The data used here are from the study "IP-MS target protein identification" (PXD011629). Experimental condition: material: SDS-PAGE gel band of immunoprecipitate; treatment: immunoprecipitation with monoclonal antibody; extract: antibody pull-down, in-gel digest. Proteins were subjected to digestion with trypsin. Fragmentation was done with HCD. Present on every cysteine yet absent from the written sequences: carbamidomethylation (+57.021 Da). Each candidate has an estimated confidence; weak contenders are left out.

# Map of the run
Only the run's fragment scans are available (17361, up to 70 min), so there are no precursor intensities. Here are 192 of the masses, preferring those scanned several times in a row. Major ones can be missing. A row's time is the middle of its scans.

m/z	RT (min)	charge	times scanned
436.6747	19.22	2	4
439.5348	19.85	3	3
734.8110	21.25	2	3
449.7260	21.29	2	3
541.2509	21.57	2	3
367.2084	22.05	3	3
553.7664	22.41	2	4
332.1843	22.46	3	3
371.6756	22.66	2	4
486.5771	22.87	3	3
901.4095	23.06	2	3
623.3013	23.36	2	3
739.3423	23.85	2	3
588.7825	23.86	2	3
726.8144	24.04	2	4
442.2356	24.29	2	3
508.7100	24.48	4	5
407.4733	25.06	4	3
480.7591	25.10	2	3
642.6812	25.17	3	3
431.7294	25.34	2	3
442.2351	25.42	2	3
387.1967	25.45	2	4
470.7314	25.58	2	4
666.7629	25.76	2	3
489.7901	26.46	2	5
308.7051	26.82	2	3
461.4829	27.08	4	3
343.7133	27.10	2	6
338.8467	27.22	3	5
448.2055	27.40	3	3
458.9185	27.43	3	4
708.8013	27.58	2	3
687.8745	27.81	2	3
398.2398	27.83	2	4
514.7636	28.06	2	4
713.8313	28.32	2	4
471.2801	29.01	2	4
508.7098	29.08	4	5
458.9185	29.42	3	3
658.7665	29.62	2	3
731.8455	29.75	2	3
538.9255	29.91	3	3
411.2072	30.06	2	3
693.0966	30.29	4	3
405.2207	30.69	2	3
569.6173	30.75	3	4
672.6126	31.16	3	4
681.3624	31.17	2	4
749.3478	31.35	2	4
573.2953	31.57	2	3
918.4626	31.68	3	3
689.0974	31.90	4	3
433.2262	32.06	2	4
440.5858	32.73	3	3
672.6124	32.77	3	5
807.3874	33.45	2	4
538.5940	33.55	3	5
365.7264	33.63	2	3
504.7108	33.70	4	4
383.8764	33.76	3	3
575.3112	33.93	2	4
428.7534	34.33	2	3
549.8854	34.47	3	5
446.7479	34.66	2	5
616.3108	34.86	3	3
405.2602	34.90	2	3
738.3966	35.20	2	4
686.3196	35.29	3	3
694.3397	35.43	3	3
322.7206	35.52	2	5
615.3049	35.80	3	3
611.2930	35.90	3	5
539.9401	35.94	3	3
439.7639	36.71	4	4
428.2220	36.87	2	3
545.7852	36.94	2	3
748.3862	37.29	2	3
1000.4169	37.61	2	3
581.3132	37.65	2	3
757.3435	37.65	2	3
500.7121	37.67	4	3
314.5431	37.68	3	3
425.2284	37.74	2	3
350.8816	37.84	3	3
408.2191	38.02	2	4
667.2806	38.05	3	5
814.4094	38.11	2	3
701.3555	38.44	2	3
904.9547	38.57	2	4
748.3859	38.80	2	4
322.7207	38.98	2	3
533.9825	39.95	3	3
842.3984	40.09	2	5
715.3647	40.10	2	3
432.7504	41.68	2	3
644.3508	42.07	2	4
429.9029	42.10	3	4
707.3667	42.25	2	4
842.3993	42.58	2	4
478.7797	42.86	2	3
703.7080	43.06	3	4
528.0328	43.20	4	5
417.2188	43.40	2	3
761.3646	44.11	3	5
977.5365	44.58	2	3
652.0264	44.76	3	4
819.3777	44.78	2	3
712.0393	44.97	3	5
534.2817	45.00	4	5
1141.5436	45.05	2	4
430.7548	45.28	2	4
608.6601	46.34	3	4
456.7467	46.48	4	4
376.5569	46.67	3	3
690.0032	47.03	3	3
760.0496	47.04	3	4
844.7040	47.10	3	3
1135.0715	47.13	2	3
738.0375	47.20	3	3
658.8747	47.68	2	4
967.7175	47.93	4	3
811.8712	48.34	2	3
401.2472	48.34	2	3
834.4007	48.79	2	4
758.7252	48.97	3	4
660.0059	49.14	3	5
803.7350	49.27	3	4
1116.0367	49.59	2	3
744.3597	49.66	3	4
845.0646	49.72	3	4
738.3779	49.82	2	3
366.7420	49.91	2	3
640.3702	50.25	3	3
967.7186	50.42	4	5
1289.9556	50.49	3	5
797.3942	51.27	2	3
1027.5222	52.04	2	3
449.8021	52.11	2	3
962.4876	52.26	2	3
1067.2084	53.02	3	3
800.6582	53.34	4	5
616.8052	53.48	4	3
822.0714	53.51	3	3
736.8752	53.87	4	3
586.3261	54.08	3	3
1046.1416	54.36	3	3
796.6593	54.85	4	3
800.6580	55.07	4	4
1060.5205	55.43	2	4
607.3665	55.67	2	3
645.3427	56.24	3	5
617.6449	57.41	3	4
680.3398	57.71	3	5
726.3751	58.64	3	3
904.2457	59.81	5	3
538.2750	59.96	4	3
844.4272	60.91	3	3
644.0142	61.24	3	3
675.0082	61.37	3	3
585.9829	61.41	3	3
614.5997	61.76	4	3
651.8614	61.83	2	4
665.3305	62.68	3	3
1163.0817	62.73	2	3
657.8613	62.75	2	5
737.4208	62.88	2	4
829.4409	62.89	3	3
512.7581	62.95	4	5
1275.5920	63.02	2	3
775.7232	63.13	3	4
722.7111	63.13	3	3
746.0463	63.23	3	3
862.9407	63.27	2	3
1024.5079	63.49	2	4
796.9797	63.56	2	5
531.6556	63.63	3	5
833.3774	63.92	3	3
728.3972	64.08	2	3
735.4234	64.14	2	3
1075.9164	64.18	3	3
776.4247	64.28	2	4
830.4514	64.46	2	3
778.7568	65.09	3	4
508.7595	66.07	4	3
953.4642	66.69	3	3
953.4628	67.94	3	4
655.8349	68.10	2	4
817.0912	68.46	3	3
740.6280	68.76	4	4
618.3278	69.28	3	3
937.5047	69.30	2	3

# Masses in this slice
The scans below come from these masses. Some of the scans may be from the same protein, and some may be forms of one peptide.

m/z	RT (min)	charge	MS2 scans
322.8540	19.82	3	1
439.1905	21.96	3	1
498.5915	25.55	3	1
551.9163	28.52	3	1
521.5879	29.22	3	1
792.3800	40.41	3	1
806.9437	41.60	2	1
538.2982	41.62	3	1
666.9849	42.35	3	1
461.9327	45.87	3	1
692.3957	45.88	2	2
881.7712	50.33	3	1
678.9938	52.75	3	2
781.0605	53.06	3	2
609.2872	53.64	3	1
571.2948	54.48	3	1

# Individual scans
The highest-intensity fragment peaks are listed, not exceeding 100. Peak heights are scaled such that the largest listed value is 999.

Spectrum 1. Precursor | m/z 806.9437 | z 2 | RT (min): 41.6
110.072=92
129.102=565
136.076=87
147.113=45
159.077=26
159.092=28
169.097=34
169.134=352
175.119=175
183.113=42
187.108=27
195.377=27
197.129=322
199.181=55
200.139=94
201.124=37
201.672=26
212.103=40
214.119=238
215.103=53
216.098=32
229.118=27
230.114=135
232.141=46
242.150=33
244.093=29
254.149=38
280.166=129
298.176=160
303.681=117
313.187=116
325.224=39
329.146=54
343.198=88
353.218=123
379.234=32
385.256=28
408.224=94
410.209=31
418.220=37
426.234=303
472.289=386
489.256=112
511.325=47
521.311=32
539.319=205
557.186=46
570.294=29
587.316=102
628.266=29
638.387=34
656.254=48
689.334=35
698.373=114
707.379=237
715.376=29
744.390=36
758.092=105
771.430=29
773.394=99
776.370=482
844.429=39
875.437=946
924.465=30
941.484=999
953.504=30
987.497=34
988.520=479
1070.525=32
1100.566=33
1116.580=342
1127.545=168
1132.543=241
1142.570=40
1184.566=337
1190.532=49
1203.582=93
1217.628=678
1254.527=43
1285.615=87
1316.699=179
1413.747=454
Peptide: AKPVTQIVSAEAWGR
Chance of being right: 99%
Protein: T cell receptor beta chain MC.7.G5 (TRB, P0DTU4, Homo sapiens) (or a close relative)
What each peak is: internal SA 159.077, immonium W 159.092, internal VS-H2O 169.097, internal PV-CO 169.134, y(1) 175.119, b(2)-NH3 183.113, internal VS 187.108, internal PV 197.129, b(2) 200.139, internal VT 201.124, internal TQ-H2O 212.103, internal TQ 230.114, y(2) 232.141, internal QI 242.150, b(3)-NH3 280.166, internal PVT 298.176, internal KPV 325.224, internal TQI 343.198, b(4)-NH3 379.234, y(3) 418.220, internal PVTQ 426.234, y(4) 489.256, internal PVTQI 539.319, internal PVTQIV 638.387, y(6) 689.334, y(13)-H2O^2 698.373, y(13)^2 707.379, y(14)^2 771.430, y(7) 776.370, y(8) 875.437, y(9) 988.520, y(10) 1116.580, y(11) 1217.628, y(12) 1316.699, y(13) 1413.747

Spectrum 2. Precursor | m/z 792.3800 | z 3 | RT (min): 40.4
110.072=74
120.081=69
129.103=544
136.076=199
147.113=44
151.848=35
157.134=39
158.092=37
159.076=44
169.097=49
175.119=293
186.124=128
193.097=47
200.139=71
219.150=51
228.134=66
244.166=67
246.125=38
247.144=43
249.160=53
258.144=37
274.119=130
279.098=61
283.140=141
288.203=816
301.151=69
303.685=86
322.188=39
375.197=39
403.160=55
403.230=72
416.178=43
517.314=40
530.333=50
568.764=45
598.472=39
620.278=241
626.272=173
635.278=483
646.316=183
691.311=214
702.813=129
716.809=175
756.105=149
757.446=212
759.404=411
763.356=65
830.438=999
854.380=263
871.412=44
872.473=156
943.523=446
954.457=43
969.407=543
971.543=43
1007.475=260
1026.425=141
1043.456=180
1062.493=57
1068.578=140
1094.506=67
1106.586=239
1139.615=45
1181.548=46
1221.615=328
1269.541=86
Peptide: GYRQDAYDGKDYIALNEDLR
Chance of being right: 99%
Protein: HLA class I histocompatibility antigen, A alpha chain (HLA-A, P04439, Homo sapiens)
What each peak is: immonium Y 136.076, y(1)-NH3 158.092, y(1) 175.119, internal GK 186.124, a(2) 193.097, internal LN-CO 200.139, internal LN 228.134, internal YD 279.098, y(2) 288.203, internal DGK 301.151, y(3) 403.230, internal DGKD 416.178, b(10)-H2O^2 568.764, b(5) 620.278, b(11)-H2O^2 626.272, b(11)^2 635.278, y(5) 646.316, b(6) 691.311, b(12)^2 716.809, y(6) 759.404, y(7) 830.438, b(7) 854.380, y(8) 943.523, b(8) 969.407, b(9) 1026.425, y(9) 1106.586, y(10) 1221.615, b(11) 1269.541

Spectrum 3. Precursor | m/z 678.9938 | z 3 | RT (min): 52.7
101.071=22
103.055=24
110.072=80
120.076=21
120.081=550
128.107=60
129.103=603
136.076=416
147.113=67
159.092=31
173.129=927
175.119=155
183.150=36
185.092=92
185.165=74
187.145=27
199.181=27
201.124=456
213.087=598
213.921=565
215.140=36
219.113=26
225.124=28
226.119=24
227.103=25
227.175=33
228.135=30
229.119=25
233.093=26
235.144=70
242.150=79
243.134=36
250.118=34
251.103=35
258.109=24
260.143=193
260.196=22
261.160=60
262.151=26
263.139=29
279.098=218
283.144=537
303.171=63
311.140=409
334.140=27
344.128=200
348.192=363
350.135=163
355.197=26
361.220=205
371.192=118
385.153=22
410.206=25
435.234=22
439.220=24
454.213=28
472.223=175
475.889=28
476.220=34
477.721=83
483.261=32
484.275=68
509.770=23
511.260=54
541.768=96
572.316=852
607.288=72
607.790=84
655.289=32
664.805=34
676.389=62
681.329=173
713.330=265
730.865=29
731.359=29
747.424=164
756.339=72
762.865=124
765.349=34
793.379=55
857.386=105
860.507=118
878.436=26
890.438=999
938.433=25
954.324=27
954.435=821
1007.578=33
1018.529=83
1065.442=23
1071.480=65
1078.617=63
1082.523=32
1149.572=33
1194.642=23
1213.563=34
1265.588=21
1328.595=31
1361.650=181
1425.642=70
Peptide: SIFYVPDMKPSM(ox)FDVSR
Chance of being right: 99%
Protein: Heat shock protein 75 kDa, mitochondrial (TRAP1, Q12931, Homo sapiens)
What each peak is: immonium F 120.081, immonium Y 136.076, a(2) 173.129, y(1) 175.119, b(2) 201.124, y(2) 262.151, internal PDM 344.128, b(3) 348.192, y(3) 361.220, internal FYV 410.206, internal PDMK 472.223, y(8)^2 477.721, a(4) 483.261, y(9)-CH4SO^2 509.770, b(4) 511.260, y(9)^2 541.768, y(10)^2 607.288, y(10)^2+i 607.790, y(11)^2 664.805, y(12)-CH4SO^2 681.329, y(12)^2 713.330, y(13)-CH4SO^2 730.865, y(13)^2 762.865, y(7) 857.386, y(8)-CH4SO 890.438, y(8) 954.435, y(9)-CH4SO 1018.529, y(9) 1082.523, y(10)-CH4SO 1149.572, y(10) 1213.563, y(11) 1328.595, y(12)-CH4SO 1361.650, y(12) 1425.642

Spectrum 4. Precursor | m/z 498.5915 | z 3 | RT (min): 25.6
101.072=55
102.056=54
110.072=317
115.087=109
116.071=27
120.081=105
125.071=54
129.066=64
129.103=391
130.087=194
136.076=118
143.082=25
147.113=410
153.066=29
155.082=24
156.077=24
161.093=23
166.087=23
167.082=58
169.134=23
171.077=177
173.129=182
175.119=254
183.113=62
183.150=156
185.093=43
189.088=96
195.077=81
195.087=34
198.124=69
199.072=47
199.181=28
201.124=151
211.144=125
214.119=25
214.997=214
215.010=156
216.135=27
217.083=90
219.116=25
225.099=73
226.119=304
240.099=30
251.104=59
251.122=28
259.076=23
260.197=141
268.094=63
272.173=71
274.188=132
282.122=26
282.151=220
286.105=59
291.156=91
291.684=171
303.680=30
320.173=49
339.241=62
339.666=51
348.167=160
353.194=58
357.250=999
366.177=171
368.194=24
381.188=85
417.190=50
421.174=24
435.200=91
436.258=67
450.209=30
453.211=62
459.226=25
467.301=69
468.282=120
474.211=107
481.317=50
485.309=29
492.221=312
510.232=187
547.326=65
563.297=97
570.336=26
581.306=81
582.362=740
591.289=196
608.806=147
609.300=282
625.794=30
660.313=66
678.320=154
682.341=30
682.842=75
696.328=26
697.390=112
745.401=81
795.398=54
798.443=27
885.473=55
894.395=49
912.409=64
Peptide: EVHSGVSTDPQPLK
Chance of being right: 99%
Protein: T cell receptor beta chain MC.7.G5 (TRB, P0DTU4, Homo sapiens) (or a close relative)
What each peak is: immonium Q 101.072, a(1) 102.056, immonium H 110.072, y(1)-H2O 129.103, y(1)-NH3 130.087, y(1) 147.113, internal ST-CO 161.093, internal ST-H2O 171.077, internal PL-CO 183.150, internal ST 189.088, internal PQ-CO 198.124, internal TD-H2O 199.072, a(2) 201.124, internal PL 211.144, internal TD 217.083, internal HS 225.099, internal PQ 226.119, y(2) 260.197, internal HSG 282.122, y(5)^2 291.684, y(3)-H2O 339.241, b(7)-H2O^2 339.666, b(3)-H2O 348.167, y(3) 357.250, b(3) 366.177, internal VHSG 381.188, b(4)-H2O 435.200, internal PQPL 436.258, b(4) 453.211, y(4)-H2O 467.301, y(4)-NH3 468.282, y(4) 485.309, b(5)-H2O 492.221, b(5) 510.232, a(6) 581.306, y(5) 582.362, b(6)-H2O 591.289, b(6) 609.300, b(7)-H2O 678.320, b(7) 696.328, y(6) 697.390, y(7) 798.443, y(8) 885.473, b(9)-H2O 894.395, b(9) 912.409

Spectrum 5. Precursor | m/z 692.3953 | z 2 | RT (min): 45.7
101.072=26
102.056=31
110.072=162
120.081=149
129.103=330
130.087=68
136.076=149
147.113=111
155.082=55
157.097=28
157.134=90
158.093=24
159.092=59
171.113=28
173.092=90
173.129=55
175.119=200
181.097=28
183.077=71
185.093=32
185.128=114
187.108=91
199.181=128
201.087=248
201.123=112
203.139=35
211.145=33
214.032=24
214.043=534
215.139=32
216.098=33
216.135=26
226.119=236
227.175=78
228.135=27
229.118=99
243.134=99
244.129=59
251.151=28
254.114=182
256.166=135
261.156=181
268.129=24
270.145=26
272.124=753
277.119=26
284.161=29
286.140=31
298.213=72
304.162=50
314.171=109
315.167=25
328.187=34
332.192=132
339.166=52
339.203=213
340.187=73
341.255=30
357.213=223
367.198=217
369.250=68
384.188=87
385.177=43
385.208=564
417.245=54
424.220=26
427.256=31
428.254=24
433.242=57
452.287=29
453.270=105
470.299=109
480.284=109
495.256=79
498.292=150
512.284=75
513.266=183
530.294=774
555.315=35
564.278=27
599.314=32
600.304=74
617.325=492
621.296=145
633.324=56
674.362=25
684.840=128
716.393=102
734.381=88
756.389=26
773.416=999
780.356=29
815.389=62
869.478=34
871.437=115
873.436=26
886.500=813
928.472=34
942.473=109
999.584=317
Peptide: EAALILGVSPTANK
Chance of being right: 99%
Protein: Mitochondrial import inner membrane translocase subunit TIM14 (DNAJC19, Q96DA6, Homo sapiens)
What each peak is: a(1) 102.056, y(1)-H2O 129.103, y(1)-NH3 130.087, y(1) 147.113, internal GV 157.097, internal AL-CO 157.134, internal LG 171.113, a(2) 173.092, b(2)-H2O 183.077, internal SP 185.093, internal AL 185.128, internal VS 187.108, internal LI-CO 199.181, b(2) 201.087, internal LI 227.175, a(3) 244.129, b(3)-H2O 254.114, internal AAL 256.166, y(2) 261.156, internal SPT-H2O 268.129, internal PTA 270.145, b(3) 272.124, internal VSP 284.161, internal SPT 286.140, internal ALI 298.213, y(3)-NH3 315.167, y(3) 332.192, a(4) 357.213, b(4)-H2O 367.198, internal AALI 369.250, internal PTAN 384.188, b(4) 385.208, y(4) 433.242, a(5) 470.299, b(5)-H2O 480.284, b(5) 498.292, y(5)-H2O 512.284, y(5)-NH3 513.266, y(5) 530.294, y(6)-H2O 599.314, y(6)-NH3 600.304, y(6) 617.325, y(7) 716.393, y(8)-NH3 756.389, y(8) 773.416, y(9)-NH3 869.478, y(9) 886.500, y(10) 999.584

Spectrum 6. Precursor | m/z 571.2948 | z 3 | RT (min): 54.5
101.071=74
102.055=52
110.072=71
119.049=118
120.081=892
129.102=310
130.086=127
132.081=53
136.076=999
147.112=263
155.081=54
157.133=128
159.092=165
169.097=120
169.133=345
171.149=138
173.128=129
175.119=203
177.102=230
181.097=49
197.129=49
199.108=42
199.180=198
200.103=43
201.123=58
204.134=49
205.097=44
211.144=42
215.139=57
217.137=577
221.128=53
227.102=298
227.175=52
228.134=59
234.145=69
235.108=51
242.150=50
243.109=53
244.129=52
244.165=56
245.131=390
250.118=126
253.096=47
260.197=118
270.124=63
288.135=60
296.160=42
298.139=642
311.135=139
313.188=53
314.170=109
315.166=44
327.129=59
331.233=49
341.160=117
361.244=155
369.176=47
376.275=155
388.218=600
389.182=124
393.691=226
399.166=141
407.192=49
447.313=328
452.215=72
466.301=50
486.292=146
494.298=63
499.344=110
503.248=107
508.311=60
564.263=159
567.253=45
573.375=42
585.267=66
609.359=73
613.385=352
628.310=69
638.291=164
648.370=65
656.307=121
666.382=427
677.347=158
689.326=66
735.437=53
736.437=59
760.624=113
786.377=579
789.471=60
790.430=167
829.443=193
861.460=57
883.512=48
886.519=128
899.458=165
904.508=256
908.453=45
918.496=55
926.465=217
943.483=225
Peptide: WTAPEAINYGTFTIK
Chance of being right: 99%
Protein: Tyrosine-protein kinase Lck (LCK, P06239, Homo sapiens)
What each peak is: immonium E 102.055, immonium F 120.081, y(1)-H2O 129.102, y(1)-NH3 130.086, immonium Y 136.076, y(1) 147.112, immonium W 159.092, y(2) 260.197, b(2)-H2O 270.124, b(2) 288.135, internal EAI-H2O 296.160, internal APE 298.139, internal EAI 314.170, b(3)-H2O 341.160, y(3) 361.244, internal APEA 369.176, internal GTFT 407.192, y(4) 508.311, b(5)-H2O 567.253, b(5) 585.267, y(5) 609.359, a(6) 628.310, b(6)-H2O 638.291, y(6)-H2O 648.370, b(6) 656.307, y(6) 666.382, y(7) 829.443, y(8)-NH3 926.465, y(8) 943.483

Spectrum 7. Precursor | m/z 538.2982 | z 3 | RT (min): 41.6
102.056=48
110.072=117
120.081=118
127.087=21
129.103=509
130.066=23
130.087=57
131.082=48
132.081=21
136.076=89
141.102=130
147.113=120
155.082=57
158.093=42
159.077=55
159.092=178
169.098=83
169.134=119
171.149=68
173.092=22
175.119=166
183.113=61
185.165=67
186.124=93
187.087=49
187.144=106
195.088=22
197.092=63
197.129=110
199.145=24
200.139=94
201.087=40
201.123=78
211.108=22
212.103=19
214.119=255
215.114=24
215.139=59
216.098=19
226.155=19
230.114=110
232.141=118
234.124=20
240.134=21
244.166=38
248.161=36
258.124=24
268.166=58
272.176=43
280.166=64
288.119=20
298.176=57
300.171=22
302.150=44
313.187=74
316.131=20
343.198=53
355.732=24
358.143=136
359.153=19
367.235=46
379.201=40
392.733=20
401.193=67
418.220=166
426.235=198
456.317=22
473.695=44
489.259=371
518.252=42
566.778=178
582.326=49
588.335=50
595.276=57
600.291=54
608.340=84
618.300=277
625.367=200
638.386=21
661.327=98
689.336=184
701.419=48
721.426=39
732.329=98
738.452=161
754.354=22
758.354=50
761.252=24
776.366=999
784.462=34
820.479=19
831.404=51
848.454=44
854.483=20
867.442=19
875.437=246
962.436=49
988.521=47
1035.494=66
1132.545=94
The same neutral mass as scan 1, in a different charge state and at about the same time. Recurring here: scan 1's y(1), y(2), y(3), y(4), y(6), y(7), y(8) and y(9).
Peptide: AKPVTQIVSAEAWGR
Chance of being right: 98%
Protein: T cell receptor beta chain MC.7.G5 (TRB, P0DTU4, Homo sapiens) (or a close relative)
What each peak is: immonium E 102.056, internal SA-CO 131.082, y(1)-NH3 158.093, internal SA 159.077, immonium W 159.092, internal PV-CO 169.134, internal AE-CO 173.092, y(1) 175.119, b(2)-NH3 183.113, internal PV 197.129, b(2) 200.139, internal AE 201.087, internal VT 201.123, internal TQ-H2O 212.103, y(2)-NH3 215.114, internal KP 226.155, internal TQ 230.114, y(2) 232.141, internal AW 258.124, b(3)-NH3 280.166, internal SAE 288.119, internal PVT 298.176, b(6)^2 313.187, internal TQI 343.198, internal SAEA 359.153, y(3)-NH3 401.193, y(3) 418.220, internal PVTQ 426.235, y(4) 489.259, y(5)-H2O 600.291, b(6)-NH3 608.340, y(5) 618.300, b(6) 625.367, internal PVTQIV 638.386, y(6) 689.336, b(7)-NH3 721.426, b(7) 738.452, y(7)-H2O 758.354, y(7) 776.366, y(8) 875.437, y(9) 988.521

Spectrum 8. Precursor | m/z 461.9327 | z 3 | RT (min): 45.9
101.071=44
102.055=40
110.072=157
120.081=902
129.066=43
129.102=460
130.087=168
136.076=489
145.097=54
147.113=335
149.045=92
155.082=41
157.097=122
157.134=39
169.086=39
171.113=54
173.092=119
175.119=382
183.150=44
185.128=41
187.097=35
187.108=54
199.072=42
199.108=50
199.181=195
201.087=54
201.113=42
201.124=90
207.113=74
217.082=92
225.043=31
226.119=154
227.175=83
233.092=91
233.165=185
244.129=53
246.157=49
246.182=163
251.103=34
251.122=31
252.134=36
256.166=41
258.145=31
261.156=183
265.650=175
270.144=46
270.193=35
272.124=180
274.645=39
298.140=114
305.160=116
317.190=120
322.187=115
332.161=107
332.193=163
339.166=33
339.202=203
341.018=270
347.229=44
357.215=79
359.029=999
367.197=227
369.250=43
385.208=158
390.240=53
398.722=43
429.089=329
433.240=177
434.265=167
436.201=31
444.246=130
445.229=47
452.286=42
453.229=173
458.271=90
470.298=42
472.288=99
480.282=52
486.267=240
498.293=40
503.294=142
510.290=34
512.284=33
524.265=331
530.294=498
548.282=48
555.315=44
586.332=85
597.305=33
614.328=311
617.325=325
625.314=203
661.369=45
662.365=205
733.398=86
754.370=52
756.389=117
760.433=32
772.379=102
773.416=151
Same neutral mass as scan 5, at another charge and at about the same time. Shared peaks include that scan's b(5), y(1), y(2), y(3), y(4), y(5), y(6) and y(8).
Peptide: EAALILGVSPTANK
Chance of being right: 99%
Protein: Mitochondrial import inner membrane translocase subunit TIM14 (DNAJC19, Q96DA6, Homo sapiens)
What each peak is: a(1) 102.055, y(1)-H2O 129.102, y(1)-NH3 130.087, y(1) 147.113, a(2) 173.092, b(2) 201.087, a(3) 244.129, internal PTA-H2O 252.134, internal AAL 256.166, y(2) 261.156, y(5)^2 265.650, internal PTA 270.144, b(3) 272.124, y(3) 332.193, a(4) 357.215, b(4)-H2O 367.197, internal AALI 369.250, b(4) 385.208, y(4) 433.240, a(5) 470.298, b(5)-H2O 480.282, b(5) 498.293, y(5)-H2O 512.284, y(5) 530.294, y(6) 617.325, y(8)-NH3 756.389, y(8) 773.416
Likely co-fragmented peptide: RISEQFTAMFR/3 at m/z 462.57, with y(1) 175.119, b(2) 270.193, y(2) 322.187, y(3) 453.229, b(4) 486.267, y(4) 524.265, b(5) 614.328, y(5) 625.314, y(6) 772.379

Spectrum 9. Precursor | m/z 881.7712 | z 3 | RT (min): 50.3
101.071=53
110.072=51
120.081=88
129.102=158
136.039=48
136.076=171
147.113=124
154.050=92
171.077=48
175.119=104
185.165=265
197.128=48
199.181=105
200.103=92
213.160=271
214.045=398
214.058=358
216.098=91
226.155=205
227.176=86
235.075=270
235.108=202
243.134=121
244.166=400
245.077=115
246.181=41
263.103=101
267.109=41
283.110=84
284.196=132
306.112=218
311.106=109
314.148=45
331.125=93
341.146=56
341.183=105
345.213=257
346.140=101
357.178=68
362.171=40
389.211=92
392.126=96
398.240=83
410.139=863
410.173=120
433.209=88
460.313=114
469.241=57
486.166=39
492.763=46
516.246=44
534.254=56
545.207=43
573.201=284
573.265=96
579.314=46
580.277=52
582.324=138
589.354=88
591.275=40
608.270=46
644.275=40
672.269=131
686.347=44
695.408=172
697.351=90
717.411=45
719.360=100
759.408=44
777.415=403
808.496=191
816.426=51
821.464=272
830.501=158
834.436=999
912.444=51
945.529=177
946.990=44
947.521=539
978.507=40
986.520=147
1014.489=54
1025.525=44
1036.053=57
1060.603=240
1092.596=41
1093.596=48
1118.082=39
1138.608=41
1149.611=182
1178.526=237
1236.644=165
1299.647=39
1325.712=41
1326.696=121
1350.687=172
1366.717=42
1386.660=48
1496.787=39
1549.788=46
Peptide: DFM(ox)YVSQDPKDQLLLGPTYATPK
Chance of being right: 99%
Protein: Trifunctional enzyme subunit beta, mitochondrial (HADHB, P55084, Homo sapiens)
What each peak is: immonium Q 101.071, immonium F 120.081, y(1)-H2O 129.102, immonium Y 136.076, y(1) 147.113, internal LL-CO 199.181, internal SQ 216.098, y(2)-H2O 226.155, internal LL 227.176, a(2) 235.108, y(2) 244.166, b(2) 263.103, internal M(ox)Y-CO 283.110, internal LLG 284.196, internal M(ox)Y 311.106, internal SQD 331.125, internal QDP 341.146, internal DPK 341.183, y(3) 345.213, b(3)-CH4SO 346.140, internal DQL 357.178, internal PTY 362.171, y(7)^2 389.211, b(3)-H2O 392.126, y(4)-H2O 398.240, b(3) 410.139, internal M(ox)YV 410.173, internal PTYA 433.209, internal QDPK 469.241, internal PTYAT 534.254, a(4) 545.207, b(4) 573.201, y(5) 579.314, internal PKDQL 582.324, b(5)-CH4SO 608.270, a(5) 644.275, b(5) 672.269, internal PKDQLL 695.408, y(7)-H2O 759.408, y(7) 777.415, y(8)-H2O 816.426, y(15)^2 821.464, y(8) 834.436, y(9) 947.521, y(18)^2 986.520, y(19)^2 1036.053, y(10) 1060.603

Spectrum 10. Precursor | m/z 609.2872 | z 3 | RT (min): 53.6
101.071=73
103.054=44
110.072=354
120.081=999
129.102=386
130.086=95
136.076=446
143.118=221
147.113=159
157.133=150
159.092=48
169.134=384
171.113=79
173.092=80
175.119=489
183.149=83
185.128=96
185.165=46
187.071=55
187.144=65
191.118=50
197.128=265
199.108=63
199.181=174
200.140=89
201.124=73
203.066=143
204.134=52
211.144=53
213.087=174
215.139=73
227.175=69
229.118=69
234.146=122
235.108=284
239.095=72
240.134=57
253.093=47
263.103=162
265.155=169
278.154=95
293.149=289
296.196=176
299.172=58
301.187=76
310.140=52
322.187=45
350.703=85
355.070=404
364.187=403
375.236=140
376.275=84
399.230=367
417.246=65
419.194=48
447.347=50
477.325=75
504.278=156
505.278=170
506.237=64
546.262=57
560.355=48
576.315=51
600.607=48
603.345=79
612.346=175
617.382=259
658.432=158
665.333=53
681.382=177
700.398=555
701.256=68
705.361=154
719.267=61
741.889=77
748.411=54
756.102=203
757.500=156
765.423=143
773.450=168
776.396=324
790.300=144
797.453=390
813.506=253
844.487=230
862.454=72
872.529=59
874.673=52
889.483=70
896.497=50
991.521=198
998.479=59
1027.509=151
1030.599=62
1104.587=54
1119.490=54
Peptide: QGSM(ox)SPDAFLAEANLMK
Chance of being right: 99%
Protein: Tyrosine-protein kinase Lck (LCK, P06239, Homo sapiens)
What each peak is: a(1) 101.071, immonium F 120.081, y(1)-H2O 129.102, y(1)-NH3 130.086, y(1) 147.113, y(2) 278.154, y(4) 505.278, y(5) 576.315, b(7)-H2O 701.256, y(6) 705.361, b(7) 719.267, y(7) 776.396, b(8) 790.300, y(8) 889.483
Likely co-fragmented peptide: AKDFIHDSLPPVLTDR/3 at m/z 608.66, with y(1) 175.119, b(2) 200.140, y(4) 504.278, y(5) 603.345, y(6) 700.398, y(7) 797.453

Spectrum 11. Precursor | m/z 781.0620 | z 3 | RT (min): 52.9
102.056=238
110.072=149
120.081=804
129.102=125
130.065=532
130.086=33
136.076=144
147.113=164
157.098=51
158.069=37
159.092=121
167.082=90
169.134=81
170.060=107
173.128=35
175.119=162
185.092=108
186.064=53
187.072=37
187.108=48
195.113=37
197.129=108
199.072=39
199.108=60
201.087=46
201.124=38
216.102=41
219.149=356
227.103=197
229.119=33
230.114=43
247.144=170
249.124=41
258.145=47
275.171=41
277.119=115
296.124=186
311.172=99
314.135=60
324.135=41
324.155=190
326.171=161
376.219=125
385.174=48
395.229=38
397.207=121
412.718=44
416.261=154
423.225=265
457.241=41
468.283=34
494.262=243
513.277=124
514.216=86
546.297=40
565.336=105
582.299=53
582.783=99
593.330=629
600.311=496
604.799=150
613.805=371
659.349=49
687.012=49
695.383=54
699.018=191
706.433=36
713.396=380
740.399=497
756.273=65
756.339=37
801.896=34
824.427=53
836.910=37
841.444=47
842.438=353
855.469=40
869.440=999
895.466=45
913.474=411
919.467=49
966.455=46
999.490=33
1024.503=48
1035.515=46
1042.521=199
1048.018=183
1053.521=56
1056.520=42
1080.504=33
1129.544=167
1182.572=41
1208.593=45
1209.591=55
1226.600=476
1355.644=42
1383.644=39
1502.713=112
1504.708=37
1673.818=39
Peptide: VFPPEVAVFEPSEAEISHTQK
Chance of being right: 99%
Protein: T cell receptor beta chain MC.7.G5 (TRB, P0DTU4, Homo sapiens) (or a close relative)
What each peak is: immonium E 102.056, immonium H 110.072, immonium F 120.081, y(1)-H2O 129.102, y(1)-NH3 130.086, y(1) 147.113, internal PS-CO 157.098, internal PS-H2O 167.082, internal IS-CO 173.128, internal PS 185.092, internal PP 195.113, internal PE-CO 199.108, internal EA 201.087, internal IS 201.124, a(2) 219.149, internal PE 227.103, internal EV 229.119, internal TQ 230.114, b(2) 247.144, internal FE-CO 249.124, y(2)-NH3 258.145, y(2) 275.171, internal FE 277.119, internal EPS-H2O 296.124, internal EPS 314.135, internal PPE 324.155, internal PEV 326.171, y(3) 376.219, internal PSEA 385.174, internal PEVA 397.207, y(7)-H2O^2 412.718, internal PPEV 423.225, y(8)^2 457.241, internal PPEVA 494.262, y(4) 513.277, internal PSEAE 514.216, y(5)-H2O 582.299, internal PPEVAV 593.330, y(5) 600.311, y(11)-H2O^2 604.799, y(11)^2 613.805, y(6)-H2O 695.383, y(19)^3 699.018, y(6) 713.396, b(7) 740.399, y(7)-H2O 824.427, y(15)^2 836.910, y(7) 842.438, y(8)-H2O 895.466, y(8) 913.474, y(18)^2 999.490, y(9)-H2O 1024.503, y(9) 1042.521, y(19)^2 1048.018, y(10) 1129.544, y(11)-H2O 1208.593, y(11)-H2O+i 1209.591, y(11) 1226.600, y(12) 1355.644, y(13) 1502.713

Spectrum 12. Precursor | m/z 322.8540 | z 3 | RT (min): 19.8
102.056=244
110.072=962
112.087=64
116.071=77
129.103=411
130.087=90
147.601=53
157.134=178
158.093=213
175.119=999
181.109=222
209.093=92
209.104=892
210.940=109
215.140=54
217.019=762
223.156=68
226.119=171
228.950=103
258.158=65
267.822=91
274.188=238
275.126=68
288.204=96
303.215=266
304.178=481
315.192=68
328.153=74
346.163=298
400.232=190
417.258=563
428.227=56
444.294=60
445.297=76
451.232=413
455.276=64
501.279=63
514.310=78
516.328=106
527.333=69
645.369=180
Peptide: HAIEVNKR
Chance of being right: 99%
Protein: Cell division cycle protein 23 homolog (CDC23, Q9UJX2, Homo sapiens)
What each peak is: immonium E 102.056, immonium H 110.072, immonium R-NH3 112.087, y(1)-NH3 158.093, y(1) 175.119, a(2) 181.109, b(2) 209.104, b(4)^2 226.119, y(2) 303.215, b(3)-H2O 304.178, y(3)-NH3 400.232, y(3) 417.258, b(4) 451.232, y(4) 516.328, y(5) 645.369

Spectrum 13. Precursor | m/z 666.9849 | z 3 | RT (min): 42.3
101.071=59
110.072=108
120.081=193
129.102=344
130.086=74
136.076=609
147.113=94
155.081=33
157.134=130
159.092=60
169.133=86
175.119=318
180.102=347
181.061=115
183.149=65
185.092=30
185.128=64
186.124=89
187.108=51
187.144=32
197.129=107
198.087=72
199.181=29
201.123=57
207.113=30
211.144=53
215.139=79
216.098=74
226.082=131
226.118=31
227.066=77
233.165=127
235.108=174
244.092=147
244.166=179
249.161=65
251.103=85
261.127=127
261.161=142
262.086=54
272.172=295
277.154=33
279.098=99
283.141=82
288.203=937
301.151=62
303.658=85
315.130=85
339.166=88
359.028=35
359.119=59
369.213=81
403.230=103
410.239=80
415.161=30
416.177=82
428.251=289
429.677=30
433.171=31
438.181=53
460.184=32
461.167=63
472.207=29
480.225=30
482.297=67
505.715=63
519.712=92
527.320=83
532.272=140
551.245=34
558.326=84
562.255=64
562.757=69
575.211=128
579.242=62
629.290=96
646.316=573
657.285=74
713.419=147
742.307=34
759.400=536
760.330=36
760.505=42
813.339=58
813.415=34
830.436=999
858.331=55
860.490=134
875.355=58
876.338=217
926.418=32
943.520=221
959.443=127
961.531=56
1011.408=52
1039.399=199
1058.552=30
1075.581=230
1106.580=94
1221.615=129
Compared with scan 2, the neutral mass is about 376.19 Da lighter. The peaks in common include that scan's y(2), y(3), y(5), y(6), y(7), y(8), y(9) and y(10). Moved by the same mass: scan 2's b(5) to 244.092 (b(2) here), b(6) to 315.130 (b(3) here).
Peptide: QDAYDGKDYIALNEDLR
Chance of being right: 99%
Protein: HLA class I histocompatibility antigen, A alpha chain (HLA-A, P04439, Homo sapiens)
What each peak is: a(1) 101.071, immonium Y 136.076, internal IA-CO 157.134, y(1) 175.119, internal IA 185.128, internal GK 186.124, internal AY-CO 207.113, a(2) 216.098, b(2)-H2O 226.082, b(2)-NH3 227.066, internal AY 235.108, b(2) 244.092, internal YI-CO 249.161, internal YD-CO 251.103, internal YI 277.154, internal YD 279.098, y(2) 288.203, internal DGK 301.151, b(3) 315.130, internal NED 359.119, y(3) 403.230, internal DGKD 416.177, b(8)-H2O^2 438.181, b(4)-H2O 460.184, b(4)-NH3 461.167, internal LNED 472.207, b(9)-H2O^2 519.712, y(4) 532.272, b(5)-H2O 575.211, y(5)-NH3 629.290, y(5) 646.316, y(6) 759.400, b(7)-H2O 760.330, y(7)-NH3 813.415, y(7) 830.436, b(8)-H2O 875.355, b(8)-NH3 876.338, y(8) 943.520, b(9)-NH3 1039.399, y(9) 1106.580, y(10) 1221.615

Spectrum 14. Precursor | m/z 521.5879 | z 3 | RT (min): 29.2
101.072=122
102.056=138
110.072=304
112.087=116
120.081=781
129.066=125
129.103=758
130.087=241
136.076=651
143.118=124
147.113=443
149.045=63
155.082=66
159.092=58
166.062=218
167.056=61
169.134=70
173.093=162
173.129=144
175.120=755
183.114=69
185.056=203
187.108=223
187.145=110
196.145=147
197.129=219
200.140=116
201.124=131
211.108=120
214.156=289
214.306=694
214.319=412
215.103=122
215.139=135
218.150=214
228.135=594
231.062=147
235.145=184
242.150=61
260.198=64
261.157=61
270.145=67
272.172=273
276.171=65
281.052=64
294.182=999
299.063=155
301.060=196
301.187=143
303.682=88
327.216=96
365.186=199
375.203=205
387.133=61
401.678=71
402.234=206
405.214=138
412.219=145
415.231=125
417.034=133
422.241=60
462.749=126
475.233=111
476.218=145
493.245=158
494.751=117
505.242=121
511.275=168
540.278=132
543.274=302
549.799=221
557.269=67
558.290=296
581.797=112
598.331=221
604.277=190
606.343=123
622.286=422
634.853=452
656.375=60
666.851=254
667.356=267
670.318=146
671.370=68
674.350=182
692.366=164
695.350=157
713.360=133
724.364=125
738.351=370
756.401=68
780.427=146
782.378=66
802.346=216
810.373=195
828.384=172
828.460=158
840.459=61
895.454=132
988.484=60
Peptide: DN(deam)GIRPSSLEQM(ox)AK
Chance of being right: 99%
Protein: Trifunctional enzyme subunit beta, mitochondrial (HADHB, P55084, Homo sapiens)
What each peak is: immonium Q 101.072, immonium E 102.056, immonium R-NH3 112.087, y(1)-H2O 129.103, y(1)-NH3 130.087, y(1) 147.113, y(2)-H2O 200.140, y(2)-NH3 201.124, y(2) 218.150, b(2) 231.062, y(3)-CH4SO 301.187, y(3) 365.186, y(4)-H2O 475.233, y(4)-NH3 476.218, y(4) 493.245, y(10)-CH4SO^2 549.799, b(5) 557.269, y(5)-CH4SO 558.290, y(10)^2 581.797, y(5)-H2O 604.277, y(5) 622.286, y(12)-CH4SO^2 634.853, y(12)^2 666.851, y(12)^2+i 667.356, y(6)-CH4SO 671.370, y(13)-CH4SO^2 692.366, y(13)^2 724.364, b(8)-H2O 810.373, b(8) 828.384, y(9)-H2O 988.484

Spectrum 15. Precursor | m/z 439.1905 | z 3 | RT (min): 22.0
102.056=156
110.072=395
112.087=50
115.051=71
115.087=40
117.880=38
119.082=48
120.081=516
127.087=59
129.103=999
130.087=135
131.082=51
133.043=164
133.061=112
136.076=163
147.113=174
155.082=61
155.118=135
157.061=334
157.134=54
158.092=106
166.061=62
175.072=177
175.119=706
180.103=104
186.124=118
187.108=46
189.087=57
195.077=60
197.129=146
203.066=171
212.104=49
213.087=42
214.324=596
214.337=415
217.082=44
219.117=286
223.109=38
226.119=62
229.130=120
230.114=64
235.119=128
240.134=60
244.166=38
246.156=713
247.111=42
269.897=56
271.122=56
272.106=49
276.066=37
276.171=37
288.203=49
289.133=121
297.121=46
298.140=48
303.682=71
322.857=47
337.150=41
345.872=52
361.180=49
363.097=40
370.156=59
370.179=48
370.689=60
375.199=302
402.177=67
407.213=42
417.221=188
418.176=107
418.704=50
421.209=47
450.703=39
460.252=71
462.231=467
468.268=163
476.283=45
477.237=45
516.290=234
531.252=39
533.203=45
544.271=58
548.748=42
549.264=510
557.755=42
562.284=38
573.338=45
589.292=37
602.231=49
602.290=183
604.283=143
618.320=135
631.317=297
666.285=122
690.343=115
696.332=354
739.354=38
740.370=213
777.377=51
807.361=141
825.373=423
Peptide: SDCKEFSSEAR
Chance of being right: 99%
Protein: Heat shock protein 75 kDa, mitochondrial (TRAP1, Q12931, Homo sapiens)
What each peak is: immonium E 102.056, immonium R-NH3 112.087, immonium F 120.081, immonium C(cam) 133.043, y(1)-NH3 158.092, a(2) 175.072, y(1) 175.119, b(2) 203.066, y(4)-NH3^2 223.109, y(2)-NH3 229.130, y(2) 246.156, b(3) 363.097, y(3) 375.199, internal CKE 418.176, y(4) 462.231, y(8)^2 477.237, y(5)-H2O 531.252, internal DCKE 533.203, y(5) 549.264, y(6) 696.332, y(7)-H2O 807.361, y(7) 825.373

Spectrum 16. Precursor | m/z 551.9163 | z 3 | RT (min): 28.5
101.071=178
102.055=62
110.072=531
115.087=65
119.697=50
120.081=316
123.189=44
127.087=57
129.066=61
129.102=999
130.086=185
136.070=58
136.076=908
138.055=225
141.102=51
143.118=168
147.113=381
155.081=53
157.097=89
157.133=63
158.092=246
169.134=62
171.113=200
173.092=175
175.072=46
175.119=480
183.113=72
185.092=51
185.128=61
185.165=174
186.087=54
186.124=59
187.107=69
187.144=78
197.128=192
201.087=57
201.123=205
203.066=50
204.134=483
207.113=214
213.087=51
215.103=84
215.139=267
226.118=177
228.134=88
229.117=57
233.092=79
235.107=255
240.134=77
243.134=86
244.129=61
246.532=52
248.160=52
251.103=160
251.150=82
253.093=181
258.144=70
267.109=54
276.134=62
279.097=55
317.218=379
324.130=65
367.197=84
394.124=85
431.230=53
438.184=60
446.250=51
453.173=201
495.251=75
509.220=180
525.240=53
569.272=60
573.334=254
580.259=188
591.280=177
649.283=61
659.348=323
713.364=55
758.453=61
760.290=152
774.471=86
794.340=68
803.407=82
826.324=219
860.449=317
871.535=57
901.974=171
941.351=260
Peptide: HDAEVQNM(ox)AFQYGK
Chance of being right: 99%
Protein: All trans-polyprenyl-diphosphate synthase PDSS2 (PDSS2, Q86YH6, Homo sapiens)
What each peak is: immonium Q 101.071, immonium E 102.055, immonium H 110.072, immonium F 120.081, y(1)-H2O 129.102, y(1)-NH3 130.086, immonium Y 136.076, y(1) 147.113, y(2)-H2O 186.124, y(2)-NH3 187.107, y(2) 204.134, b(2) 253.093, b(3) 324.130, y(3) 367.197, b(4) 453.173, y(4) 495.251, y(6) 713.364, b(7) 794.340

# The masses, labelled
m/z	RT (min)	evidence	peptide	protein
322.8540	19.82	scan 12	HAIEVNKR	CDC23
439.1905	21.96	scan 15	SDCKEFSSEAR	TRAP1
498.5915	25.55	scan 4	EVHSGVSTDPQPLK	TRB (or a close relative)
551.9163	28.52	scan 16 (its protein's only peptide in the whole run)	HDAEVQNM(ox)AFQYGK	PDSS2 (rests on one peptide)
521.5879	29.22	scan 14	DN(deam)GIRPSSLEQM(ox)AK	HADHB
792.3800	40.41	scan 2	GYRQDAYDGKDYIALNEDLR	HLA-A
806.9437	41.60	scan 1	AKPVTQIVSAEAWGR	TRB (or a close relative)
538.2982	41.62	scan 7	AKPVTQIVSAEAWGR	TRB (or a close relative)
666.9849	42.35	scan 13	QDAYDGKDYIALNEDLR	HLA-A
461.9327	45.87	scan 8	EAALILGVSPTANK	DNAJC19
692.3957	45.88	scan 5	EAALILGVSPTANK	DNAJC19
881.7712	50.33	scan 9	DFM(ox)YVSQDPKDQLLLGPTYATPK	HADHB
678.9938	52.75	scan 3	SIFYVPDMKPSM(ox)FDVSR	TRAP1
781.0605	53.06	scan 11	VFPPEVAVFEPSEAEISHTQK	TRB (or a close relative)
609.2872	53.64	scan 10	QGSM(ox)SPDAFLAEANLMK	LCK
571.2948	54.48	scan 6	WTAPEAINYGTFTIK	LCK

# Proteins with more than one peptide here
- Scans 1, 4, 7 and 11: 3 peptides of T cell receptor beta chain MC.7.G5 (TRB, P0DTU4, Homo sapiens). These scans cover residues 142-162, 187-200 and 250-264 of its 315 residues. Each could also come from a close relative.
- Scans 2 and 13: 2 peptides of HLA class I histocompatibility antigen, A alpha chain (HLA-A, P04439, Homo sapiens). These scans cover residues 136-155 of its 365 residues.
- Scans 3 and 15: 2 peptides of Heat shock protein 75 kDa, mitochondrial (TRAP1, Q12931, Homo sapiens). These scans cover residues 259-269 and 341-357 of its 704 residues.
- Scans 6 and 10: 2 peptides of Tyrosine-protein kinase Lck (LCK, P06239, Homo sapiens). These scans cover residues 277-293 and 406-420 of its 509 residues.
- Scans 9 and 14: 2 peptides of Trifunctional enzyme subunit beta, mitochondrial (HADHB, P55084, Homo sapiens). These scans cover residues 278-291 and 339-361 of its 474 residues.